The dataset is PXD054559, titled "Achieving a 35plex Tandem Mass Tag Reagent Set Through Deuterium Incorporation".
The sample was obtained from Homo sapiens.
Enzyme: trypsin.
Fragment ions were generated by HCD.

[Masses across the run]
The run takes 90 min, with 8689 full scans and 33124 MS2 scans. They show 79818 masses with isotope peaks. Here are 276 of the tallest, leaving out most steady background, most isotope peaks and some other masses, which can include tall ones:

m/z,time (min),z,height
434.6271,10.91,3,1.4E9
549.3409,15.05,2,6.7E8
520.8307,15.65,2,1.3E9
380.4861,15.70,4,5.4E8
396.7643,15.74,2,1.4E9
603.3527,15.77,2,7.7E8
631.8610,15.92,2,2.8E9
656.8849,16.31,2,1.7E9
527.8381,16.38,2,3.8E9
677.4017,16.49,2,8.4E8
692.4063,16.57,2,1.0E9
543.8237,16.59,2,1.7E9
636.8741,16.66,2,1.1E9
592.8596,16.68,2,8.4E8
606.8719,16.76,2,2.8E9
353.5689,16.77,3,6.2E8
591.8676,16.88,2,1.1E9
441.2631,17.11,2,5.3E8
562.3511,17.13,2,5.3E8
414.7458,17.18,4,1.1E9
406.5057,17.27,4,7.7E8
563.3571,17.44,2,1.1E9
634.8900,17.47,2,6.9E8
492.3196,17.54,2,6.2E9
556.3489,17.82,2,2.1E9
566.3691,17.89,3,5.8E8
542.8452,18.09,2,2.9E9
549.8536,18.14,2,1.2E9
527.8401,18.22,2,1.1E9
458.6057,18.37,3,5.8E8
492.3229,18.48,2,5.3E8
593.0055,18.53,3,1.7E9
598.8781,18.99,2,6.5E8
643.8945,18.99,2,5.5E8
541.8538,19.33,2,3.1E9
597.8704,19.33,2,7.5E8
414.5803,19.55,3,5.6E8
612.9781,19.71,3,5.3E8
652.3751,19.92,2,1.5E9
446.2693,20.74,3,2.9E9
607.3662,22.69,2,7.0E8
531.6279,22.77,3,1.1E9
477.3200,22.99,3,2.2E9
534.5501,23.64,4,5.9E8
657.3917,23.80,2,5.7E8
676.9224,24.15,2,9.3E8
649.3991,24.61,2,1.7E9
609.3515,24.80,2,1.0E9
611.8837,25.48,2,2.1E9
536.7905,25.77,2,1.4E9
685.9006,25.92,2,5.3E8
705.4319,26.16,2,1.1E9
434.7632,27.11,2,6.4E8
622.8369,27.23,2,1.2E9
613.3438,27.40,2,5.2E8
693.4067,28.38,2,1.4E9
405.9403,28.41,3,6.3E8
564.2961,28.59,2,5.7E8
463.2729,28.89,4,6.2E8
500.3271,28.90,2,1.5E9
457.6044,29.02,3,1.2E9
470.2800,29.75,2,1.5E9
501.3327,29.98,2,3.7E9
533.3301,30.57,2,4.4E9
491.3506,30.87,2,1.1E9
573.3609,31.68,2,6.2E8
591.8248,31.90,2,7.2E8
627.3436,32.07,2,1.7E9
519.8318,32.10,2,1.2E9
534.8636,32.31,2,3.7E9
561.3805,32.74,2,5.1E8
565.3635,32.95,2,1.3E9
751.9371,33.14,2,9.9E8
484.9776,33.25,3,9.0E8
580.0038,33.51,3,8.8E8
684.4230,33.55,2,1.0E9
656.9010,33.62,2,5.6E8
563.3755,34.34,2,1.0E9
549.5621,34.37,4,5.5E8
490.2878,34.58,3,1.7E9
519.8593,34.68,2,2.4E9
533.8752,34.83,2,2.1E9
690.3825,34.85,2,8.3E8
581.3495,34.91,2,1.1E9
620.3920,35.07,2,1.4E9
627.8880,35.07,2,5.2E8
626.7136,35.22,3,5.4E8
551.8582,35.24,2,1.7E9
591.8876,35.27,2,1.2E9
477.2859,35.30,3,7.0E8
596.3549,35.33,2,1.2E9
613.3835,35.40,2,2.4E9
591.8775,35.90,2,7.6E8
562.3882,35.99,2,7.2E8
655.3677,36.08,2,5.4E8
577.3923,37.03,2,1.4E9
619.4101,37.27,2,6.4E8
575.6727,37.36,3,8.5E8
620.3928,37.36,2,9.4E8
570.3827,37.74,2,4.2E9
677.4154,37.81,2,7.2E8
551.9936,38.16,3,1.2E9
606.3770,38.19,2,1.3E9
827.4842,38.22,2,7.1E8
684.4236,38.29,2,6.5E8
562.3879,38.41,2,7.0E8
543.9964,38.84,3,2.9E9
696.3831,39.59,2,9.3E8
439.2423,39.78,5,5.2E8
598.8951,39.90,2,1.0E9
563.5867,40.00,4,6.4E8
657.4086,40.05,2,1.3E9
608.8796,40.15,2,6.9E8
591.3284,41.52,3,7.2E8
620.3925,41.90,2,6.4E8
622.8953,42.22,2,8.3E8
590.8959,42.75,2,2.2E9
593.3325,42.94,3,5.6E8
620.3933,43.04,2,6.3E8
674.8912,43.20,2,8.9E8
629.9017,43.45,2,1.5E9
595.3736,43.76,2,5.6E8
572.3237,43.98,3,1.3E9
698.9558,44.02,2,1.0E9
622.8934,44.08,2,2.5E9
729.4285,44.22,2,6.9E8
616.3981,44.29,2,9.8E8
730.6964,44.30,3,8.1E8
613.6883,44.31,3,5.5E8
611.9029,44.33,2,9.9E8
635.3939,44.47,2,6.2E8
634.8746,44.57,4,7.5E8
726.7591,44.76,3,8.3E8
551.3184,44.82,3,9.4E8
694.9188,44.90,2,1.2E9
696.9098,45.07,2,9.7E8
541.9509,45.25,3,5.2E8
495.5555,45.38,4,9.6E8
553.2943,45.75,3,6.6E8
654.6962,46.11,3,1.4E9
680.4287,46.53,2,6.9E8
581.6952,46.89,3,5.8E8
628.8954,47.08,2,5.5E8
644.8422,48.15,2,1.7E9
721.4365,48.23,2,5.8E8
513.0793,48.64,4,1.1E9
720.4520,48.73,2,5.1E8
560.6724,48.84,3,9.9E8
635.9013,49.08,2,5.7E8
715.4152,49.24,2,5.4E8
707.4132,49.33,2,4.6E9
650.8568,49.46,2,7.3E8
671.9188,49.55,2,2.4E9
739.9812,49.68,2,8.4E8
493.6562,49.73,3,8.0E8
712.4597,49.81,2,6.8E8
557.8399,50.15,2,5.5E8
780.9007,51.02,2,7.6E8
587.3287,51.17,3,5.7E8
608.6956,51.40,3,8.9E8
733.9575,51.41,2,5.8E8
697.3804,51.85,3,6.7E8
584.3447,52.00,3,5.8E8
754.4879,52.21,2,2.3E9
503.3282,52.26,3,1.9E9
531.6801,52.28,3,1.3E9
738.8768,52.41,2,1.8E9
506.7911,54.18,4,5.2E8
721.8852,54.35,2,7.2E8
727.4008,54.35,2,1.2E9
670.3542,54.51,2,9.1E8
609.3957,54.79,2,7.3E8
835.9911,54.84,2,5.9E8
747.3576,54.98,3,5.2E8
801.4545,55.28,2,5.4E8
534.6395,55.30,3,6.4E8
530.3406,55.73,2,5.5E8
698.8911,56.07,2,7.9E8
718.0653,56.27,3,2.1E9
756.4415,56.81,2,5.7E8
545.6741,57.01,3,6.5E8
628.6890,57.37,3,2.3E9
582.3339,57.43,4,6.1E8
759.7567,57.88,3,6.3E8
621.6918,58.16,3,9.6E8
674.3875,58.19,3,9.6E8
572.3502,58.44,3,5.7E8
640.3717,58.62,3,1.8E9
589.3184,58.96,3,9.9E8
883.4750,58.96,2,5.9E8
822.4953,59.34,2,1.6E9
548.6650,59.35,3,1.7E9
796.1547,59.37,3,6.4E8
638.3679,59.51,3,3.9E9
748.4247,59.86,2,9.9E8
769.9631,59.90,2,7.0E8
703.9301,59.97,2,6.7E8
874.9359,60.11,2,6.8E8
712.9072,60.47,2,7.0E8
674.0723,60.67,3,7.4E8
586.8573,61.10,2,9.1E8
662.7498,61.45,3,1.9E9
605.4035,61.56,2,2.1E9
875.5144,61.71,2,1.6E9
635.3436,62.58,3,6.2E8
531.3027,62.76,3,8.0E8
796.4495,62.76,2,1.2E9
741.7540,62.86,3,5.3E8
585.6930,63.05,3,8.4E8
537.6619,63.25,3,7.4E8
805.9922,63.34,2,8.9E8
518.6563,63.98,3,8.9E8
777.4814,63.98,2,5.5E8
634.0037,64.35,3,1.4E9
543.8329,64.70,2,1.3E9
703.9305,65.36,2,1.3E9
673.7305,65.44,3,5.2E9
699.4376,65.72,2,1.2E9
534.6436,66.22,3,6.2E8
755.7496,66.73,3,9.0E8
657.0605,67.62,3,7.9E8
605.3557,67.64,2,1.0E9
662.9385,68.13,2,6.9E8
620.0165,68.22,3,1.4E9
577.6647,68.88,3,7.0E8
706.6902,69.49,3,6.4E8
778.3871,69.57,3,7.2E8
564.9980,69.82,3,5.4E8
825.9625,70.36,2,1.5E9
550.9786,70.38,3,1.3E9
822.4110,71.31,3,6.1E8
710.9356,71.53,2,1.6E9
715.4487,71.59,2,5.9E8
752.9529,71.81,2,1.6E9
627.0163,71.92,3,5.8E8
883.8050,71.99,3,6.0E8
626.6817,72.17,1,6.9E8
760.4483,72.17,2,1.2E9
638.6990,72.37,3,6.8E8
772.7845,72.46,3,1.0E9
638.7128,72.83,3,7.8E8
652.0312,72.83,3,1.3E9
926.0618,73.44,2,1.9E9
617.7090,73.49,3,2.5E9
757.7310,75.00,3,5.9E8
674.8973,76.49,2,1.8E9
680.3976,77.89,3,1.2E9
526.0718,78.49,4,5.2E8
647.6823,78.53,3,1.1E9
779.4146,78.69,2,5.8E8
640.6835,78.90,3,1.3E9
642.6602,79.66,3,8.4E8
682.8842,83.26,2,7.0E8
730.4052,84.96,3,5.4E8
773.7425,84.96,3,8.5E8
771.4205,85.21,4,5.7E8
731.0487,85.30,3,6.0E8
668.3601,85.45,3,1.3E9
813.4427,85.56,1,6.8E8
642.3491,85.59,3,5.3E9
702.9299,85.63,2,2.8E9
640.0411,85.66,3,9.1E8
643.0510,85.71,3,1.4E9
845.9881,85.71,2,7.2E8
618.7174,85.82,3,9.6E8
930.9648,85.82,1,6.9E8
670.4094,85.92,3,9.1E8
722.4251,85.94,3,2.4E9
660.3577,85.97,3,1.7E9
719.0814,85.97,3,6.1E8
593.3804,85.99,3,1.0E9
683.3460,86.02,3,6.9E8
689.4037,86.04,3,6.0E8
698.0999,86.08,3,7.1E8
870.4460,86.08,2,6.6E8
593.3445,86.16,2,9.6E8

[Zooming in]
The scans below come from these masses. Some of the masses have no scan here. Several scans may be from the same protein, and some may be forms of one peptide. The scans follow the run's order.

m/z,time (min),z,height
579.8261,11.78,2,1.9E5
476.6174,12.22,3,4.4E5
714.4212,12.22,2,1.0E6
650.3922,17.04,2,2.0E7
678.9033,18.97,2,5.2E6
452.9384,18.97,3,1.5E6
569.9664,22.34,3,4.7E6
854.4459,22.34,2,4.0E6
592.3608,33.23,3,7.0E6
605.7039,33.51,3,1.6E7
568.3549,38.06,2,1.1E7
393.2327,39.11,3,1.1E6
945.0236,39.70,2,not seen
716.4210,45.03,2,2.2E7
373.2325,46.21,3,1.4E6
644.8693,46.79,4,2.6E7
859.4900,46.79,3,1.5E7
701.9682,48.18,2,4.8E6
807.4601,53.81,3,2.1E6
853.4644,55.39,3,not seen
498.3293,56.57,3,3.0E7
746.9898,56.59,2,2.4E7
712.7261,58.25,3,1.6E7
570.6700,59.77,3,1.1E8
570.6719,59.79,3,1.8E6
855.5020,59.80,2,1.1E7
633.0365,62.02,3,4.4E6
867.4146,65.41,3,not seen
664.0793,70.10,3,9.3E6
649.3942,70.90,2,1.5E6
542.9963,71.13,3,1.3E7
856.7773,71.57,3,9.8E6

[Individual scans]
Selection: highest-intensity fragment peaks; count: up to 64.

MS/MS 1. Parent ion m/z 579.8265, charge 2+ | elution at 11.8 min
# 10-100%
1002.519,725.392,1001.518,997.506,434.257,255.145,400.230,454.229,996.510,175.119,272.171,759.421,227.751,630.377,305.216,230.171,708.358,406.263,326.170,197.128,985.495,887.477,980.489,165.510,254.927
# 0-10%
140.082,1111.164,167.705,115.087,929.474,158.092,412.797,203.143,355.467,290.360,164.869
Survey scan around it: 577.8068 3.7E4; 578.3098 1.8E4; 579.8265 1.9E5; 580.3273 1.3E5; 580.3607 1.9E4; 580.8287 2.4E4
Candidate sequences:
1) (+304.21)-EPVEQPR: strong
Source protein: Msx2-interacting protein (SPEN, Q96T58)
Identified fragments: {"175.12": "y(1)", "272.17": "y(2)", "400.23": "y(3)", "725.39": "y(6)", "434.26": "b(1)", "630.38": "b(3)", "759.42": "b(4)", "887.48": "b(5)", "158.09": "y(1)-17", "255.15": "y(2)-17", "406.26": "a(1)", "197.13": "int PV", "326.17": "int PVE", "454.23": "int PVEQ", "305.22": "tag ion"}

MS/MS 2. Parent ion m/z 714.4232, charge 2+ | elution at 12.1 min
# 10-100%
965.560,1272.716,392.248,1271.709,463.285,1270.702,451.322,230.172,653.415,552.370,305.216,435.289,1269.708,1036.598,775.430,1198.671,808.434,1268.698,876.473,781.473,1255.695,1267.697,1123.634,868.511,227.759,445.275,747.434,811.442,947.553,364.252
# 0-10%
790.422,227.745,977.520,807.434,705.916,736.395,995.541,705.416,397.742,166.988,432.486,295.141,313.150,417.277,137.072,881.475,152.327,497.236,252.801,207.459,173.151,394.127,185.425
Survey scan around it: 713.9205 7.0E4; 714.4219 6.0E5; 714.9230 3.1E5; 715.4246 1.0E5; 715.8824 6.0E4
Candidate sequences:
1) (+304.21)-SAPSQTTK(+304.21): very strong
Source protein: E3 ubiquitin-protein ligase Praja-1 (PJA1, Q8NG27)
Identified fragments: {"451.32": "y(1)", "552.37": "y(2)", "653.42": "y(3)", "781.47": "y(4)", "868.51": "y(5)", "965.56": "y(6)", "1036.60": "y(7)", "392.25": "b(1)", "463.29": "b(2)", "775.43": "b(5)", "876.47": "b(6)", "977.52": "b(7)", "947.55": "y(6)-18", "445.28": "b(2)-18", "364.25": "a(1)", "435.29": "a(2)", "747.43": "a(5)", "705.42": "precursor-18^2", "705.92": "precursor-17^2", "295.14": "int PSQ-18", "313.15": "int PSQ", "305.22": "tag ion"}

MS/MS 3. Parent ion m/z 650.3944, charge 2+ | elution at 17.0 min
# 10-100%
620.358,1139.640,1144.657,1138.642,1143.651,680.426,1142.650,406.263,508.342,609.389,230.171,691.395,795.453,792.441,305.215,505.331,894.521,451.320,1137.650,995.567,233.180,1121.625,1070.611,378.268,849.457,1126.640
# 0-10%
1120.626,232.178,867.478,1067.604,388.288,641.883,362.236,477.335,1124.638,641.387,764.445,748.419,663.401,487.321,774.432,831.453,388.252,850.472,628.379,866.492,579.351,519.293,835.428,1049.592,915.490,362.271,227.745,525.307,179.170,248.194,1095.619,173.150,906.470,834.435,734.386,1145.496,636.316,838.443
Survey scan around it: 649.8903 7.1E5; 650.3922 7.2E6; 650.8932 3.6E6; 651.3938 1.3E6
Candidate sequences:
1) (+304.21)-TVDATGK(+304.21): very strong
Source protein: U4/U6 small nuclear ribonucleoprotein Prp3 (PRPF3, O43395)
Identified fragments: {"451.32": "y(1)", "508.34": "y(2)", "609.39": "y(3)", "680.43": "y(4)", "795.45": "y(5)", "894.52": "y(6)", "406.26": "b(1)", "505.33": "b(2)", "620.36": "b(3)", "691.40": "b(4)", "792.44": "b(5)", "849.46": "b(6)", "663.40": "y(4)-17", "487.32": "b(2)-18", "774.43": "b(5)-18", "831.45": "b(6)-18", "378.27": "a(1)", "477.34": "a(2)", "764.45": "a(5)", "641.39": "precursor-18^2", "641.88": "precursor-17^2", "305.22": "tag ion"}

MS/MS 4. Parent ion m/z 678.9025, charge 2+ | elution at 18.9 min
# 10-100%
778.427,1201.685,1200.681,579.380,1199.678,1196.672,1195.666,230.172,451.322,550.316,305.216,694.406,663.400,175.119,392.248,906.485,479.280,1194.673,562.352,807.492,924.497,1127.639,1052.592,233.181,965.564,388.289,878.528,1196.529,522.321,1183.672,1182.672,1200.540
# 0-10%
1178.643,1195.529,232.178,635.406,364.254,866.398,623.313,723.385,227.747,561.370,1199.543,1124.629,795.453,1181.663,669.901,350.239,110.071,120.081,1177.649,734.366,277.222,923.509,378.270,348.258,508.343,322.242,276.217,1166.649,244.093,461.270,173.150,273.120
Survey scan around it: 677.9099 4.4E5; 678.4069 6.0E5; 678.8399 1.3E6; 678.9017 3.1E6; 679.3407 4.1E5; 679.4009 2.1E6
Candidate sequences:
1) (+304.21)-SSALDQK(+304.21): very strong
Source protein: Msx2-interacting protein (SPEN, Q96T58)
Identified fragments: {"451.32": "y(1)", "579.38": "y(2)", "694.41": "y(3)", "807.49": "y(4)", "878.53": "y(5)", "965.56": "y(6)", "392.25": "b(1)", "479.28": "b(2)", "550.32": "b(3)", "663.40": "b(4)", "778.43": "b(5)", "906.49": "b(6)", "561.37": "y(2)-18", "562.35": "y(2)-17", "461.27": "b(2)-18", "364.25": "a(1)", "522.32": "a(3)", "635.41": "a(4)", "669.90": "precursor-18^2", "305.22": "tag ion"}

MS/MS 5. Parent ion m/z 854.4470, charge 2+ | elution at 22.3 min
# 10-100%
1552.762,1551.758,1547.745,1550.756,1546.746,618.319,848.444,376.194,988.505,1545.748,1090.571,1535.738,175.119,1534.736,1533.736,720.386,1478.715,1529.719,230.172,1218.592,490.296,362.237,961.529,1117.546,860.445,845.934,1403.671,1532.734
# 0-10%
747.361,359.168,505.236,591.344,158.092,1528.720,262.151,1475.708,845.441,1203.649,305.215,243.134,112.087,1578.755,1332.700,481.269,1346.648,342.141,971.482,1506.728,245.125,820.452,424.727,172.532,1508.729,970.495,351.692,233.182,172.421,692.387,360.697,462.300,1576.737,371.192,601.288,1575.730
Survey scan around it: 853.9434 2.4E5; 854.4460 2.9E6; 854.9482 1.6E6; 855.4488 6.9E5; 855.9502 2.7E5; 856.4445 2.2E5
Candidate sequences:
1) (+304.21)-GQTEQLELENSR: very strong
Source protein: Sperm-associated antigen 5 (SPAG5, Q96R06)
Identified fragments: {"175.12": "y(1)", "262.15": "y(2)", "376.19": "y(3)", "505.24": "y(4)", "618.32": "y(5)", "747.36": "y(6)", "860.45": "y(7)", "988.51": "y(8)", "1117.55": "y(9)", "1218.59": "y(10)", "1346.65": "y(11)", "362.24": "b(1)", "490.30": "b(2)", "591.34": "b(3)", "720.39": "b(4)", "848.44": "b(5)", "961.53": "b(6)", "1090.57": "b(7)", "1203.65": "b(8)", "1332.70": "b(9)", "158.09": "y(1)-17", "245.13": "y(2)-17", "359.17": "y(3)-17", "601.29": "y(5)-17", "970.50": "y(8)-18", "971.48": "y(8)-17", "462.30": "a(2)", "692.39": "a(4)", "820.45": "a(5)", "845.44": "precursor-18^2", "845.93": "precursor-17^2", "371.19": "int EQL", "112.09": "R-17 immonium", "305.22": "tag ion"}

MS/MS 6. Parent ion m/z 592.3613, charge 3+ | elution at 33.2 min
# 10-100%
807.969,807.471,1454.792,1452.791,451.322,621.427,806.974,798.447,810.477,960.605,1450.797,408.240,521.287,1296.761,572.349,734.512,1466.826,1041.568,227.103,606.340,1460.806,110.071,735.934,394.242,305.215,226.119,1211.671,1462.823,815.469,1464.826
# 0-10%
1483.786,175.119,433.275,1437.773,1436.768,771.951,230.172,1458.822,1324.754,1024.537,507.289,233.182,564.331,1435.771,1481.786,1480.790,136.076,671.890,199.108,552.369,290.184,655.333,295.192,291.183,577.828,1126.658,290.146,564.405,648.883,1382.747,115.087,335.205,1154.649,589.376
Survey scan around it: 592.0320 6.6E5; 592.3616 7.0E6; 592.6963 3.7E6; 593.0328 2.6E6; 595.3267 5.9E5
Candidate sequences:
1) (+304.21)-QRPEPELGLK(+304.21): very strong
Source protein: Solute carrier family 38 member 10 (SLC38A10, Q9HBR0)
Identified fragments: {"451.32": "y(1)", "564.41": "y(2)", "621.43": "y(3)", "734.51": "y(4)", "960.61": "y(6)", "433.28": "b(1)", "589.38": "b(2)", "295.19": "b(2)^2", "815.47": "b(4)", "408.24": "b(4)^2", "1041.57": "b(6)", "521.29": "b(6)^2", "1154.65": "b(7)", "577.83": "b(7)^2", "1211.67": "b(8)", "606.34": "b(8)^2", "1324.75": "b(9)", "572.35": "b(2)-17", "335.21": "b(3)-17^2", "798.45": "b(4)-17", "1024.54": "b(6)-17", "1126.66": "a(7)", "1296.76": "a(9)", "305.22": "tag ion"}

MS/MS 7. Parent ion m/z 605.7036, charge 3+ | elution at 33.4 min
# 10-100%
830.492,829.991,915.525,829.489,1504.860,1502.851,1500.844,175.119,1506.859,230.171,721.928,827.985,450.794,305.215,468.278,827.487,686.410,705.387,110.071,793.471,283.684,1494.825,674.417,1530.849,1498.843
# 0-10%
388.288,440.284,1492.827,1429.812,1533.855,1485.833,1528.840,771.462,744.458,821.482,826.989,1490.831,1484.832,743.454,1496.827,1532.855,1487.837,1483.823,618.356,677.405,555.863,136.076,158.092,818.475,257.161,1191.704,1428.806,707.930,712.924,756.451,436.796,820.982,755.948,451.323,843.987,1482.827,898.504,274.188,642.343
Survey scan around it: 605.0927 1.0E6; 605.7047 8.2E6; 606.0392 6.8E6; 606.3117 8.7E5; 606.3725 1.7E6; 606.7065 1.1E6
Candidate sequences:
1) (+304.21)-YK(+304.21)PLSSSAVVR: very strong
Source protein: Protein LRATD2 (LRATD2, Q96KN1)
Identified fragments: {"175.12": "y(1)", "274.19": "y(2)", "618.36": "y(6)", "705.39": "y(7)", "818.48": "y(8)", "915.53": "y(9)", "674.42": "y(10)^2", "468.28": "b(1)", "450.79": "b(2)^2", "555.86": "b(4)^2", "686.41": "b(7)^2", "721.93": "b(8)^2", "771.46": "b(9)^2", "158.09": "y(1)-17", "257.16": "y(2)-17", "898.50": "y(9)-17", "677.41": "b(7)-18^2", "712.92": "b(8)-18^2", "440.28": "a(1)", "136.08": "Y immonium", "305.22": "tag ion"}

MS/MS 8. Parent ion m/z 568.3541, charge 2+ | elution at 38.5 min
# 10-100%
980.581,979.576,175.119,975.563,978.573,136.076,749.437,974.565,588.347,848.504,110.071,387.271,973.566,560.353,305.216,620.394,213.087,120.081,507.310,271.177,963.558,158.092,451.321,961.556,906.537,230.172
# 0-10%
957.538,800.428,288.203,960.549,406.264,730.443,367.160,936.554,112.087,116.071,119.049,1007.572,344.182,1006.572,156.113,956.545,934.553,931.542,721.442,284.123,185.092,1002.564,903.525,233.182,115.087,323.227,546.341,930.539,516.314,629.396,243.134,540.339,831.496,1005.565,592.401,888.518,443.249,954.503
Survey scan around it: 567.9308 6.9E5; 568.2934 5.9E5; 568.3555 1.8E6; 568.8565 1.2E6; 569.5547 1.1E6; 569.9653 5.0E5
Candidate sequences:
1) (+304.21)-TTLEVLR: very strong
Source protein: Sperm-associated antigen 5 (SPAG5, Q96R06)
Identified fragments: {"175.12": "y(1)", "288.20": "y(2)", "387.27": "y(3)", "516.31": "y(4)", "629.40": "y(5)", "730.44": "y(6)", "406.26": "b(1)", "507.31": "b(2)", "620.39": "b(3)", "749.44": "b(4)", "848.50": "b(5)", "158.09": "y(1)-17", "271.18": "y(2)-17", "592.40": "a(3)", "721.44": "a(4)", "344.18": "int TLE", "443.25": "int TLEV", "112.09": "R-17 immonium", "305.22": "tag ion"}

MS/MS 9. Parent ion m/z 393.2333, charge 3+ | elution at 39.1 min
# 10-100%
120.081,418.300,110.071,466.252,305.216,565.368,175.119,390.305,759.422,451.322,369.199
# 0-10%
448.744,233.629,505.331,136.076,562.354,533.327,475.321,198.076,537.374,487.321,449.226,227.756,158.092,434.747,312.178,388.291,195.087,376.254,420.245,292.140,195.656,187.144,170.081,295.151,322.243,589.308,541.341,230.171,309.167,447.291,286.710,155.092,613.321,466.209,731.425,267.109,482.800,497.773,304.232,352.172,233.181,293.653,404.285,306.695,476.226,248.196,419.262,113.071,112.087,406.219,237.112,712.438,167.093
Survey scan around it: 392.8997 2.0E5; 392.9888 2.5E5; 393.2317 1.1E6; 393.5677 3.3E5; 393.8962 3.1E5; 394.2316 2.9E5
Candidate sequences:
1) (+304.21)-IFFPGHR: very strong
Source protein: Plexin-B1 (PLXNB1, O43157)
Identified fragments: {"175.12": "y(1)", "312.18": "y(2)", "369.20": "y(3)", "466.25": "y(4)", "233.63": "y(4)^2", "613.32": "y(5)", "418.30": "b(1)", "565.37": "b(2)", "712.44": "b(3)", "158.09": "y(1)-17", "295.15": "y(2)-17", "352.17": "y(3)-17", "449.23": "y(4)-17", "390.31": "a(1)", "537.37": "a(2)", "167.09": "int GH-28", "195.09": "int GH", "292.14": "int PGH", "110.07": "H immonium", "112.09": "R-17 immonium", "120.08": "F immonium", "305.22": "tag ion"}

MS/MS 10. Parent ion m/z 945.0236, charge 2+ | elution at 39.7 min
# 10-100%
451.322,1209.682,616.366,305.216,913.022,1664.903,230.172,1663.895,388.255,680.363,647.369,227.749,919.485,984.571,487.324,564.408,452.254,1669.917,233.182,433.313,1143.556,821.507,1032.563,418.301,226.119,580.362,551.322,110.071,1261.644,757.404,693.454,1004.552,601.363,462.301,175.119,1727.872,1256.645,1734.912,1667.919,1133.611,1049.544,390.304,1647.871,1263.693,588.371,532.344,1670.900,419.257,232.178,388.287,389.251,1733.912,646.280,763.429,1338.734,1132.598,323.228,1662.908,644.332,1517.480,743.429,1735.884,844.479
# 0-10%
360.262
Candidate sequences:
1) (+304.21)-M(+15.99)VEPQYQELK(+304.21): very strong
Source protein: Pirin (PIR, O00625)
Identified fragments: {"451.32": "y(1)", "564.41": "y(2)", "693.45": "y(3)", "821.51": "y(4)", "984.57": "y(5)", "1209.68": "y(7)", "1338.73": "y(8)", "452.25": "b(1)", "551.32": "b(2)", "680.36": "b(3)", "433.31": "y(1)-18", "487.32": "b(2)-64", "616.37": "b(3)-64", "1132.60": "b(7)-64", "1261.64": "b(8)-64", "913.02": "precursor-64^2", "305.22": "tag ion", "1133.61": "b(7)-64 isotope"}

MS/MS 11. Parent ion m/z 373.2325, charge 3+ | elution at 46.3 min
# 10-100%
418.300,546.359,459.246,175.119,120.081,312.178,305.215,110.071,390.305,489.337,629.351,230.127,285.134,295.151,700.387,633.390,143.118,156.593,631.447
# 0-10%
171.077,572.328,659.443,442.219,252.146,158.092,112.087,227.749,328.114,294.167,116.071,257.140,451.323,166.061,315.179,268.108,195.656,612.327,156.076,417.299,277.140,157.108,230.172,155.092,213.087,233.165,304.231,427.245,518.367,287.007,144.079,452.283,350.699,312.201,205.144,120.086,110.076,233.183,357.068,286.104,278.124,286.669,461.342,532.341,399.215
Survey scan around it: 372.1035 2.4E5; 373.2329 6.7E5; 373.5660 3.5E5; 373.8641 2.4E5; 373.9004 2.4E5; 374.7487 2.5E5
Candidate sequences:
1) (+304.21)-LAGLFHR: very strong
Source protein: GPI ethanolamine phosphate transferase 3, catalytic subunit (PIGO, Q8TEQ8)
Identified fragments: {"175.12": "y(1)", "312.18": "y(2)", "156.59": "y(2)^2", "459.25": "y(3)", "230.13": "y(3)^2", "572.33": "y(4)", "286.67": "y(4)^2", "629.35": "y(5)", "315.18": "y(5)^2", "700.39": "y(6)", "350.70": "y(6)^2", "418.30": "b(1)", "489.34": "b(2)", "546.36": "b(3)", "659.44": "b(4)", "157.11": "y(1)-18", "158.09": "y(1)-17", "294.17": "y(2)-18", "295.15": "y(2)-17", "442.22": "y(3)-17", "612.33": "y(5)-17", "390.31": "a(1)", "461.34": "a(2)", "518.37": "a(3)", "631.45": "a(4)", "257.14": "int FH-28", "285.13": "int FH", "110.07": "H immonium", "112.09": "R-17 immonium", "120.08": "F immonium", "305.22": "tag ion"}

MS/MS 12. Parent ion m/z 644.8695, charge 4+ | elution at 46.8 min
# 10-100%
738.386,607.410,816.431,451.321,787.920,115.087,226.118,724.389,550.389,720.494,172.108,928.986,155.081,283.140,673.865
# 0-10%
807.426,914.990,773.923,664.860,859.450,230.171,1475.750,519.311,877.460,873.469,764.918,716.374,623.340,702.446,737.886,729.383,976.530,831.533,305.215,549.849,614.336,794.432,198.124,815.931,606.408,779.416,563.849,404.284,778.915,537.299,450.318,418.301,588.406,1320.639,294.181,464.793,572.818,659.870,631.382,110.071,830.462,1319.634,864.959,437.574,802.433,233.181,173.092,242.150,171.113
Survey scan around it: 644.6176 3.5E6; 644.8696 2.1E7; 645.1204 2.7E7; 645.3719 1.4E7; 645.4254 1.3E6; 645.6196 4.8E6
Candidate sequences:
1) (+304.21)-VDATRPEATTEVGPQIGVK(+304.21): very strong
Source protein: Msx2-interacting protein (SPEN, Q96T58)
Identified fragments: {"451.32": "y(1)", "550.39": "y(2)", "607.41": "y(3)", "720.49": "y(4)", "404.28": "b(1)", "519.31": "b(2)", "537.30": "b(7)^2", "572.82": "b(8)^2", "623.34": "b(9)^2", "673.87": "b(10)^2", "738.39": "b(11)^2", "787.92": "b(12)^2", "816.43": "b(13)^2", "864.96": "b(14)^2", "928.99": "b(15)^2", "831.53": "y(5)-17", "464.79": "y(6)-17^2", "830.46": "b(5)-17", "614.34": "b(9)-18^2", "664.86": "b(10)-18^2", "729.38": "b(11)-18^2", "778.92": "b(12)-18^2", "807.43": "b(13)-18^2", "976.53": "b(16)-18^2", "155.08": "int GP", "171.11": "int IG", "173.09": "int AT", "198.12": "int PQ-28", "226.12": "int PQ", "242.15": "int QI", "283.14": "int GPQ", "305.22": "tag ion", "779.42": "b(12)-18^2 isotope"}

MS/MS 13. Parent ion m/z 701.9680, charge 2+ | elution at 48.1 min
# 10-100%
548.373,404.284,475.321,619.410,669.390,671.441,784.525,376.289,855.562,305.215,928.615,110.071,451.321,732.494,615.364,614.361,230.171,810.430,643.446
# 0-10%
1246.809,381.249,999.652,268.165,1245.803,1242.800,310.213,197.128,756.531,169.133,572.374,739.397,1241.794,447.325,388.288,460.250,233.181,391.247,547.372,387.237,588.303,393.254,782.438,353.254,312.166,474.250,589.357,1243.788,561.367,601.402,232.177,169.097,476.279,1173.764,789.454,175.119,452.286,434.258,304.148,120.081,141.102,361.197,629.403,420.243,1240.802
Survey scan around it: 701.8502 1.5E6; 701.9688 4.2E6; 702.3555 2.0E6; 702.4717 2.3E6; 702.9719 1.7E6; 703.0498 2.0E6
Candidate sequences:
1) (+304.21)-VAPVIAPK(+304.21): very strong
Source protein: Msx2-interacting protein (SPEN, Q96T58)
Identified fragments: {"451.32": "y(1)", "548.37": "y(2)", "619.41": "y(3)", "732.49": "y(4)", "928.62": "y(6)", "999.65": "y(7)", "404.28": "b(1)", "475.32": "b(2)", "572.37": "b(3)", "671.44": "b(4)", "784.53": "b(5)", "855.56": "b(6)", "601.40": "y(3)-18", "376.29": "a(1)", "447.33": "a(2)", "643.45": "a(4)", "756.53": "a(5)", "141.10": "int AP-28", "169.10": "int AP", "169.13": "int PV-28", "197.13": "int PV", "268.17": "int APV", "310.21": "int PVI", "381.25": "int APVI", "305.22": "tag ion"}

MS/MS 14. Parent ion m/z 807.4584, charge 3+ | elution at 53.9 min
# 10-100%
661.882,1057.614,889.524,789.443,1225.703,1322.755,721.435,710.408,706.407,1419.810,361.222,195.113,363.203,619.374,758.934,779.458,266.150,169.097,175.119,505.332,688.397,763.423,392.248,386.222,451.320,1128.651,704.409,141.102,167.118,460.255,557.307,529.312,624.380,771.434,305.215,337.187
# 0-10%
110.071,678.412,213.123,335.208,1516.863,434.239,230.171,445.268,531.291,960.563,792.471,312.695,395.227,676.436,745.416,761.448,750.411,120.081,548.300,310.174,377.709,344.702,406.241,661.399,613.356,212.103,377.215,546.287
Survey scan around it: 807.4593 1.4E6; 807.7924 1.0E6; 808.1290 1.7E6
Candidate sequences:
1) (+304.21)-SLNSTPPPPPAPAPAPPPALAR: very strong
Source protein: Epidermal growth factor receptor kinase substrate 8-like protein 1 (EPS8L1, Q8TE68)
Identified fragments: {"175.12": "y(1)", "624.38": "y(6)", "312.70": "y(6)^2", "721.44": "y(7)", "361.22": "y(7)^2", "792.47": "y(8)", "889.52": "y(9)", "445.27": "y(9)^2", "960.56": "y(10)", "1057.61": "y(11)", "529.31": "y(11)^2", "1128.65": "y(12)", "1225.70": "y(13)", "613.36": "y(13)^2", "1322.76": "y(14)", "661.88": "y(14)^2", "1419.81": "y(15)", "710.41": "y(15)^2", "1516.86": "y(16)", "758.93": "y(16)^2", "392.25": "b(1)", "505.33": "b(2)", "619.37": "b(3)", "706.41": "b(4)", "704.41": "y(7)-17", "688.40": "b(4)-18", "789.44": "b(5)-18", "678.41": "a(4)", "141.10": "int PA-28", "167.12": "int PP-28", "169.10": "int PA", "195.11": "int PP", "266.15": "int PPA", "337.19": "int PAPA", "363.20": "int PPPA", "434.24": "int PPAPA", "460.26": "int PPPPA", "531.29": "int PPPAPA", "557.31": "int PPPPPA", "305.22": "tag ion"}

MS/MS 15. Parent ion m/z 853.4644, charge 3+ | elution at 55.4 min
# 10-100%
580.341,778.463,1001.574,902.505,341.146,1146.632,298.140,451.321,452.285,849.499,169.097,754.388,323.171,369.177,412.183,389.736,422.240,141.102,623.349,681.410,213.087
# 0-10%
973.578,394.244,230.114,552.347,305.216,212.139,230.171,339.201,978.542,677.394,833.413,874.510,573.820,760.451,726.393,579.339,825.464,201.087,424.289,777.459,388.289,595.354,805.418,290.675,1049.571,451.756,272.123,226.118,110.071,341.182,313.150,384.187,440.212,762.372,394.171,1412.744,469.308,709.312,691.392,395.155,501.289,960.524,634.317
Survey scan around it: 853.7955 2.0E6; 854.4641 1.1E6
Candidate sequences:
1) (+304.21)-FQPPQVPDQAPAEAPTEK(+304.21): very strong
Source protein: Ribosomal RNA-processing protein 8 (RRP8, O43159)
Identified fragments: {"451.32": "y(1)", "681.41": "y(3)", "778.46": "y(4)", "389.74": "y(4)^2", "849.50": "y(5)", "978.54": "y(6)", "1049.57": "y(7)", "1146.63": "y(8)", "573.82": "y(8)^2", "452.29": "b(1)", "580.34": "b(2)", "677.39": "b(3)", "902.51": "b(5)", "1001.57": "b(6)", "1412.74": "b(10)", "760.45": "y(4)-18", "960.52": "y(6)-18", "424.29": "a(1)", "552.35": "a(2)", "874.51": "a(5)", "973.58": "a(6)", "141.10": "int AP-28", "169.10": "int AP", "201.09": "int AE", "213.09": "int PD", "226.12": "int QP", "272.12": "int AEA", "298.14": "int PAE", "323.17": "int QPP", "341.15": "int PDQ", "369.18": "int APAE", "412.18": "int PDQA", "422.24": "int PPQV", "440.21": "int QVPD", "634.32": "int PPQVPD", "305.22": "tag ion"}

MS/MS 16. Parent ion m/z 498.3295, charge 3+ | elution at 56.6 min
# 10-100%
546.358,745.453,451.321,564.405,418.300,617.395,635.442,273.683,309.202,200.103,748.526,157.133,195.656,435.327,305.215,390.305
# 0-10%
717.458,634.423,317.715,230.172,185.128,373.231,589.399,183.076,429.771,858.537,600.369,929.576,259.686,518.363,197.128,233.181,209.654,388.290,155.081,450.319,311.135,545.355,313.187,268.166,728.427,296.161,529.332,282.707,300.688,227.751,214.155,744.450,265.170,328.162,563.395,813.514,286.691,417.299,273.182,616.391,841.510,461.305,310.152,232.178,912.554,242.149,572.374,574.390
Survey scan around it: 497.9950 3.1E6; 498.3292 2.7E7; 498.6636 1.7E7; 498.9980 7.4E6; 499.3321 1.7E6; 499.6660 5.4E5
Candidate sequences:
1) (+304.21)-IQAQLALK(+304.21): very strong
Source protein: U4/U6 small nuclear ribonucleoprotein Prp3 (PRPF3, O43395)
Identified fragments: {"451.32": "y(1)", "564.41": "y(2)", "282.71": "y(2)^2", "635.44": "y(3)", "748.53": "y(4)", "418.30": "b(1)", "546.36": "b(2)", "617.40": "b(3)", "745.45": "b(4)", "858.54": "b(5)", "929.58": "b(6)", "529.33": "b(2)-17", "600.37": "b(3)-17", "728.43": "b(4)-17", "841.51": "b(5)-17", "912.55": "b(6)-17", "390.31": "a(1)", "518.36": "a(2)", "589.40": "a(3)", "717.46": "a(4)", "157.13": "int LA-28", "185.13": "int LA", "200.10": "int QA", "214.16": "int QL-28", "242.15": "int QL", "313.19": "int AQL", "328.16": "int QAQ", "305.22": "tag ion"}

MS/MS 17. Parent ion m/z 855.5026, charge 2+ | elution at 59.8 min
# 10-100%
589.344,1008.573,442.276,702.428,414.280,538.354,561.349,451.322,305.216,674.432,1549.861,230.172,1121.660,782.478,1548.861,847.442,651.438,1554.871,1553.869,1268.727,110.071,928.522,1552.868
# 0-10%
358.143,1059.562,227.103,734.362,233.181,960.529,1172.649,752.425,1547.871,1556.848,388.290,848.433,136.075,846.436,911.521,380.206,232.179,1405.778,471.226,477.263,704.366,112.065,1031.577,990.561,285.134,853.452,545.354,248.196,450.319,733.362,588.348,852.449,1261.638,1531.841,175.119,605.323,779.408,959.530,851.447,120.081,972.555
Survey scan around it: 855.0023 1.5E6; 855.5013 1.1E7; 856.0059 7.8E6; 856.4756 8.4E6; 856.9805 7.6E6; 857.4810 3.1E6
Candidate sequences:
1) (+304.21)-HFLPEMLSK(+304.21): very strong
Source protein: Eukaryotic translation initiation factor 4 gamma 2 (EIF4G2, P78344)
Identified fragments: {"451.32": "y(1)", "538.35": "y(2)", "651.44": "y(3)", "782.48": "y(4)", "911.52": "y(5)", "1008.57": "y(6)", "1121.66": "y(7)", "1268.73": "y(8)", "442.28": "b(1)", "589.34": "b(2)", "702.43": "b(3)", "928.52": "b(5)", "1059.56": "b(6)", "1172.65": "b(7)", "990.56": "y(6)-18", "414.28": "a(1)", "561.35": "a(2)", "674.43": "a(3)", "227.10": "int PE", "358.14": "int PEM", "471.23": "int LPEM", "110.07": "H immonium", "120.08": "F immonium", "305.22": "tag ion"}

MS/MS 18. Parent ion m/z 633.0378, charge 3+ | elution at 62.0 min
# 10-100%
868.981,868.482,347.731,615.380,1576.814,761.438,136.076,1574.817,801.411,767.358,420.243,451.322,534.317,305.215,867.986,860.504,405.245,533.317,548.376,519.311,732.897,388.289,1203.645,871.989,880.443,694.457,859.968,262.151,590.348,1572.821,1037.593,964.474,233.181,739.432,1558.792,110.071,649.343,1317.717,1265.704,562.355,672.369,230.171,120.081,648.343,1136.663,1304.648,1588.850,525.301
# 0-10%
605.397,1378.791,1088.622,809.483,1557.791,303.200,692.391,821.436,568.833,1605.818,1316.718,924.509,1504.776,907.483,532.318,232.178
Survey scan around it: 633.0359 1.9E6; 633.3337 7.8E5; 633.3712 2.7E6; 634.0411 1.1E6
Candidate sequences:
1) (+304.21)-DVLEVLDDSRK(+304.21): very strong
Source protein: Epidermal growth factor receptor kinase substrate 8-like protein 1 (EPS8L1, Q8TE68)
Identified fragments: {"451.32": "y(1)", "694.46": "y(3)", "347.73": "y(3)^2", "809.48": "y(4)", "405.25": "y(4)^2", "924.51": "y(5)", "1037.59": "y(6)", "1136.66": "y(7)", "568.83": "y(7)^2", "1265.70": "y(8)", "1378.79": "y(9)", "739.43": "y(10)^2", "420.24": "b(1)", "519.31": "b(2)", "761.44": "b(4)", "860.50": "b(5)", "1088.62": "b(7)", "1203.65": "b(8)", "907.48": "y(5)-17", "305.22": "tag ion"}

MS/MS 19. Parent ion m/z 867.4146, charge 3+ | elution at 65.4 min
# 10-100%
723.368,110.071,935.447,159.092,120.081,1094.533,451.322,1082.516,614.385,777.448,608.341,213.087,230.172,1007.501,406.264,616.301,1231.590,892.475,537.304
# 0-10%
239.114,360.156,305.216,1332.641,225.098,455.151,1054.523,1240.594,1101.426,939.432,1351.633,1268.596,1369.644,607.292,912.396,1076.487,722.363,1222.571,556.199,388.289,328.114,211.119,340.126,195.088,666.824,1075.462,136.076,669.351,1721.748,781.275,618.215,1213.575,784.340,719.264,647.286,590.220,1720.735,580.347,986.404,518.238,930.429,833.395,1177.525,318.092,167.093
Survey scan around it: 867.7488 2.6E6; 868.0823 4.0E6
Candidate sequences:
1) (+304.21)-TMADPDFWTHSDDYYK(+304.21): very strong
Source protein: E3 ubiquitin-protein ligase Praja-1 (PJA1, Q8NG27)
Identified fragments: {"451.32": "y(1)", "614.39": "y(2)", "777.45": "y(3)", "892.48": "y(4)", "1007.50": "y(5)", "1094.53": "y(6)", "1231.59": "y(7)", "616.30": "y(7)^2", "1332.64": "y(8)", "666.82": "y(8)^2", "833.40": "y(10)^2", "939.43": "y(12)^2", "406.26": "b(1)", "537.30": "b(2)", "608.34": "b(3)", "723.37": "b(4)", "935.45": "b(6)", "1082.52": "b(7)", "1268.60": "b(8)", "1369.64": "b(9)", "912.40": "b(13)^2", "1075.46": "b(15)^2", "1213.58": "y(7)-18", "607.29": "y(7)-18^2", "930.43": "y(12)-18^2", "1351.63": "b(9)-18", "580.35": "a(3)", "1054.52": "a(7)", "1240.59": "a(8)", "211.12": "int TH-28", "213.09": "int DP", "225.10": "int HS", "239.11": "int TH", "318.09": "int SDD", "328.11": "int DPD", "340.13": "int HSD", "360.16": "int PDF", "455.15": "int HSDD", "647.29": "int PDFWT", "784.34": "int PDFWTH", "110.07": "H immonium", "120.08": "F immonium", "136.08": "Y immonium", "159.09": "W immonium", "305.22": "tag ion"}

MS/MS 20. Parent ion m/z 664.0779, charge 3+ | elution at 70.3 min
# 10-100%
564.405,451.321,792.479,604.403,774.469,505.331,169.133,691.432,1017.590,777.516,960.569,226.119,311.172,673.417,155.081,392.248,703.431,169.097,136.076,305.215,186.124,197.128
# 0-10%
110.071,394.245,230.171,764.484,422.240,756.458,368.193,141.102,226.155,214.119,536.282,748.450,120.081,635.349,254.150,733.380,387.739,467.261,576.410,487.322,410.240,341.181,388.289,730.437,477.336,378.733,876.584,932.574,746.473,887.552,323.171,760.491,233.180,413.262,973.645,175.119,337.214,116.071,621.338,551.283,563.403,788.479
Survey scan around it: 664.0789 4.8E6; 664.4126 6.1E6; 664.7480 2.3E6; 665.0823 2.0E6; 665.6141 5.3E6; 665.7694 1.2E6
Candidate sequences:
1) (+304.21)-SLVSTPAGPVNVLK(+304.21): very strong
Source protein: Msx2-interacting protein (SPEN, Q96T58)
Identified fragments: {"451.32": "y(1)", "564.41": "y(2)", "777.52": "y(4)", "876.58": "y(5)", "973.65": "y(6)", "487.32": "y(6)^2", "392.25": "b(1)", "505.33": "b(2)", "604.40": "b(3)", "691.43": "b(4)", "792.48": "b(5)", "960.57": "b(7)", "1017.59": "b(8)", "760.49": "y(4)-17", "673.42": "b(4)-18", "774.47": "b(5)-18", "477.34": "a(2)", "576.41": "a(3)", "764.48": "a(5)", "932.57": "a(7)", "141.10": "int PA-28", "155.08": "int GP", "169.10": "int PA", "169.13": "int PV-28", "186.12": "int VN-28", "197.13": "int PV", "214.12": "int VN", "226.12": "int PAG", "254.15": "int GPV", "311.17": "int PVN", "323.17": "int PAGP", "368.19": "int GPVN", "410.24": "int PVNV", "422.24": "int PAGPV", "536.28": "int PAGPVN", "305.22": "tag ion"}

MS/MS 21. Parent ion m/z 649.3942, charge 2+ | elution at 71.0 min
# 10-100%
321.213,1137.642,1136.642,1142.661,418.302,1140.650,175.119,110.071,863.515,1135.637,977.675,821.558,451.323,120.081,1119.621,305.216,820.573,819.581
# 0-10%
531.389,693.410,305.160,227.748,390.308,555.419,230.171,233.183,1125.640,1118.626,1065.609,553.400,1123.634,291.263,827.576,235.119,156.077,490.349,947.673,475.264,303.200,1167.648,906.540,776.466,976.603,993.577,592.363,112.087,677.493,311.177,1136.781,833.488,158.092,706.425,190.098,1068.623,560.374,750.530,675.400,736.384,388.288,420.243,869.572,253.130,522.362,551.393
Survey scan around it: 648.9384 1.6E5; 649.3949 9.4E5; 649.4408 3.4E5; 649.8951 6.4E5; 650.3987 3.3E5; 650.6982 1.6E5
Candidate sequences:
1) (+304.21)-SSLTLGLFR: strong
Source protein: Multidrug resistance-associated protein 1 (ABCC1, P33527)
Identified fragments: {"175.12": "y(1)", "706.43": "y(6)", "906.54": "y(8)", "592.36": "b(3)", "693.41": "b(4)", "863.52": "b(6)", "976.60": "b(7)", "158.09": "y(1)-17", "305.16": "y(2)-17", "475.26": "y(4)-17", "675.40": "b(4)-18", "112.09": "R-17 immonium", "120.08": "F immonium", "305.22": "tag ion"}

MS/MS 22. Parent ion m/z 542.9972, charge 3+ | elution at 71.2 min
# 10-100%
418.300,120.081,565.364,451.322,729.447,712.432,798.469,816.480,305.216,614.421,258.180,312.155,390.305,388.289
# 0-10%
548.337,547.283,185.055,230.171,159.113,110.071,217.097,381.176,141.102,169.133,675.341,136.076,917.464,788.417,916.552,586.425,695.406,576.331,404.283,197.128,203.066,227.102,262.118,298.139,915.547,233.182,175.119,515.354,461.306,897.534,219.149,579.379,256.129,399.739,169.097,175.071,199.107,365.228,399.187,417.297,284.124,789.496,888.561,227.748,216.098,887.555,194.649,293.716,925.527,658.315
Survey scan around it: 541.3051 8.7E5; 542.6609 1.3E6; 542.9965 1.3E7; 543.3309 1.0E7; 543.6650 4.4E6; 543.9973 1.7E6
Candidate sequences:
1) (+304.21)-LPVDSVFNK(+304.21): very strong
Source protein: RNA-binding protein 25 (RBM25, P49756)
Identified fragments: {"451.32": "y(1)", "565.36": "y(2)", "712.43": "y(3)", "418.30": "b(1)", "515.35": "b(2)", "614.42": "b(3)", "729.45": "b(4)", "816.48": "b(5)", "915.55": "b(6)", "548.34": "y(2)-17", "695.41": "y(3)-17", "798.47": "b(5)-18", "897.53": "b(6)-18", "390.31": "a(1)", "586.43": "a(3)", "887.56": "a(6)", "169.13": "int PV-28", "175.07": "int DS-28", "185.06": "int DS-18", "197.13": "int PV", "203.07": "int DS", "262.12": "int FN", "312.16": "int PVD", "399.19": "int PVDS", "120.08": "F immonium", "305.22": "tag ion", "888.56": "a(6) isotope"}

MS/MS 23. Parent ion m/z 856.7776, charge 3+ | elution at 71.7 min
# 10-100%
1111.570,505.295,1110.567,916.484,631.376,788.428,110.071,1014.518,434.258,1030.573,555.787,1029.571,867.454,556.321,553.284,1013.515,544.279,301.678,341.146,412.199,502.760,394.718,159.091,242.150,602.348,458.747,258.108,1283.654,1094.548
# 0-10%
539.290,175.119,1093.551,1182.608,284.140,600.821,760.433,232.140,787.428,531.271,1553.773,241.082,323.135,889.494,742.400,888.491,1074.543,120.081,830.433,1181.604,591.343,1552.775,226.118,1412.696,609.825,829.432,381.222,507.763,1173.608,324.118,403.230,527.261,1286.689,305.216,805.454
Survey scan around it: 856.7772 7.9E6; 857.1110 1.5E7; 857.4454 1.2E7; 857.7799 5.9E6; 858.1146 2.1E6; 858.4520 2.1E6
Candidate sequences:
1) (+304.21)-EAPWQIQETAPPSSWPQVGR: very strong
Source protein: Multidrug resistance-associated protein 1 (ABCC1, P33527)
Identified fragments: {"175.12": "y(1)", "232.14": "y(2)", "556.32": "y(5)", "742.40": "y(6)", "829.43": "y(7)", "1013.52": "y(9)", "1110.57": "y(10)", "555.79": "y(10)^2", "1181.60": "y(11)", "434.26": "b(1)", "505.30": "b(2)", "602.35": "b(3)", "788.43": "b(4)", "916.48": "b(5)", "1029.57": "b(6)", "539.29": "y(5)-17", "1093.55": "y(10)-17", "760.43": "a(4)", "888.49": "a(5)", "226.12": "int PQ", "242.15": "int QI", "258.11": "int QE", "284.14": "int PW", "412.20": "int PWQ", "159.09": "W immonium", "305.22": "tag ion", "889.49": "a(5) isotope", "1030.57": "b(6) isotope", "1094.55": "y(10)-17 isotope", "1182.61": "y(11) isotope"}

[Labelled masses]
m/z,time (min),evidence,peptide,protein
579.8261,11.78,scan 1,(+304.21)-EPVEQPR,SPEN
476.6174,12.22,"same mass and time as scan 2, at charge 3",(+304.21)-SAPSQTTK(+304.21),PJA1
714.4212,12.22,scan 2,(+304.21)-SAPSQTTK(+304.21),PJA1
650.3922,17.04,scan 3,(+304.21)-TVDATGK(+304.21),PRPF3
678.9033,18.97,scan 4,(+304.21)-SSALDQK(+304.21),SPEN
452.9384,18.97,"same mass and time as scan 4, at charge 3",(+304.21)-SSALDQK(+304.21),SPEN
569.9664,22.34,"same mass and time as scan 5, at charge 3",(+304.21)-GQTEQLELENSR,SPAG5
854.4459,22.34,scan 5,(+304.21)-GQTEQLELENSR,SPAG5
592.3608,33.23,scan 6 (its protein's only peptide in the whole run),(+304.21)-QRPEPELGLK(+304.21),SLC38A10 (rests on one peptide)
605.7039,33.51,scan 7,(+304.21)-YK(+304.21)PLSSSAVVR,LRATD2
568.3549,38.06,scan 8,(+304.21)-TTLEVLR,SPAG5
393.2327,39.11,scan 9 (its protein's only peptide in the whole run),(+304.21)-IFFPGHR,PLXNB1 (rests on one peptide)
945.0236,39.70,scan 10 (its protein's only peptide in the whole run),(+304.21)-M(+15.99)VEPQYQELK(+304.21),PIR (rests on one peptide)
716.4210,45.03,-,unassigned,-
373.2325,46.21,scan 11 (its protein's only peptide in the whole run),(+304.21)-LAGLFHR,PIGO (rests on one peptide)
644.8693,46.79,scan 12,(+304.21)-VDATRPEATTEVGPQIGVK(+304.21),SPEN
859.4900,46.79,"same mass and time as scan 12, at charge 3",(+304.21)-VDATRPEATTEVGPQIGVK(+304.21),SPEN
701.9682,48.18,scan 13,(+304.21)-VAPVIAPK(+304.21),SPEN
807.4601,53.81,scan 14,(+304.21)-SLNSTPPPPPAPAPAPPPALAR,EPS8L1
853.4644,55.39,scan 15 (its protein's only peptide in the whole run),(+304.21)-FQPPQVPDQAPAEAPTEK(+304.21),RRP8 (rests on one peptide)
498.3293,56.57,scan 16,(+304.21)-IQAQLALK(+304.21),PRPF3
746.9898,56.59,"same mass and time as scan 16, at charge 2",(+304.21)-IQAQLALK(+304.21),PRPF3
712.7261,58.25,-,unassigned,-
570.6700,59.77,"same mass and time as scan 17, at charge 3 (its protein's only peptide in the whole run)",(+304.21)-HFLPEMLSK(+304.21),EIF4G2 (rests on one peptide)
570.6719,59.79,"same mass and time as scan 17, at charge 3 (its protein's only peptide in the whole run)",(+304.21)-HFLPEMLSK(+304.21),EIF4G2 (rests on one peptide)
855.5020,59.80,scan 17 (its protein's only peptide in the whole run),(+304.21)-HFLPEMLSK(+304.21),EIF4G2 (rests on one peptide)
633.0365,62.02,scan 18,(+304.21)-DVLEVLDDSRK(+304.21),EPS8L1
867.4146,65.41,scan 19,(+304.21)-TMADPDFWTHSDDYYK(+304.21),PJA1
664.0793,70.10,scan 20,(+304.21)-SLVSTPAGPVNVLK(+304.21),SPEN
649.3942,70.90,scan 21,(+304.21)-SSLTLGLFR,ABCC1
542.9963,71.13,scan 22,(+304.21)-LPVDSVFNK(+304.21),RBM25
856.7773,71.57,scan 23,(+304.21)-EAPWQIQETAPPSSWPQVGR,ABCC1

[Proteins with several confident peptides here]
- Scans 1, 4, 12, 13 and 20: 5 peptides of Msx2-interacting protein (SPEN, Q96T58). These scans cover residues 910-916, 1922-1928, 2006-2024, 2610-2617 and 2681-2694 of its 3664 residues.
- Scans 2 and 19: 2 peptides of E3 ubiquitin-protein ligase Praja-1 (PJA1, Q8NG27). These scans cover residues 59-66 and 344-359 of its 643 residues.
- Scans 3 and 16: 2 peptides of U4/U6 small nuclear ribonucleoprotein Prp3 (PRPF3, O43395). These scans cover residues 213-220 and 264-270 of its 683 residues.
- Scans 5 and 8: 2 peptides of Sperm-associated antigen 5 (SPAG5, Q96R06). These scans cover residues 706-717 and 826-832 of its 1193 residues.
- Scans 14 and 18: 2 peptides of Epidermal growth factor receptor kinase substrate 8-like protein 1 (EPS8L1, Q8TE68). These scans cover residues 503-513 and 549-570 of its 723 residues.
- Scans 21 and 23: 2 peptides of Multidrug resistance-associated protein 1 (ABCC1, P33527). These scans cover residues 1273-1292 and 1334-1342 of its 1531 residues.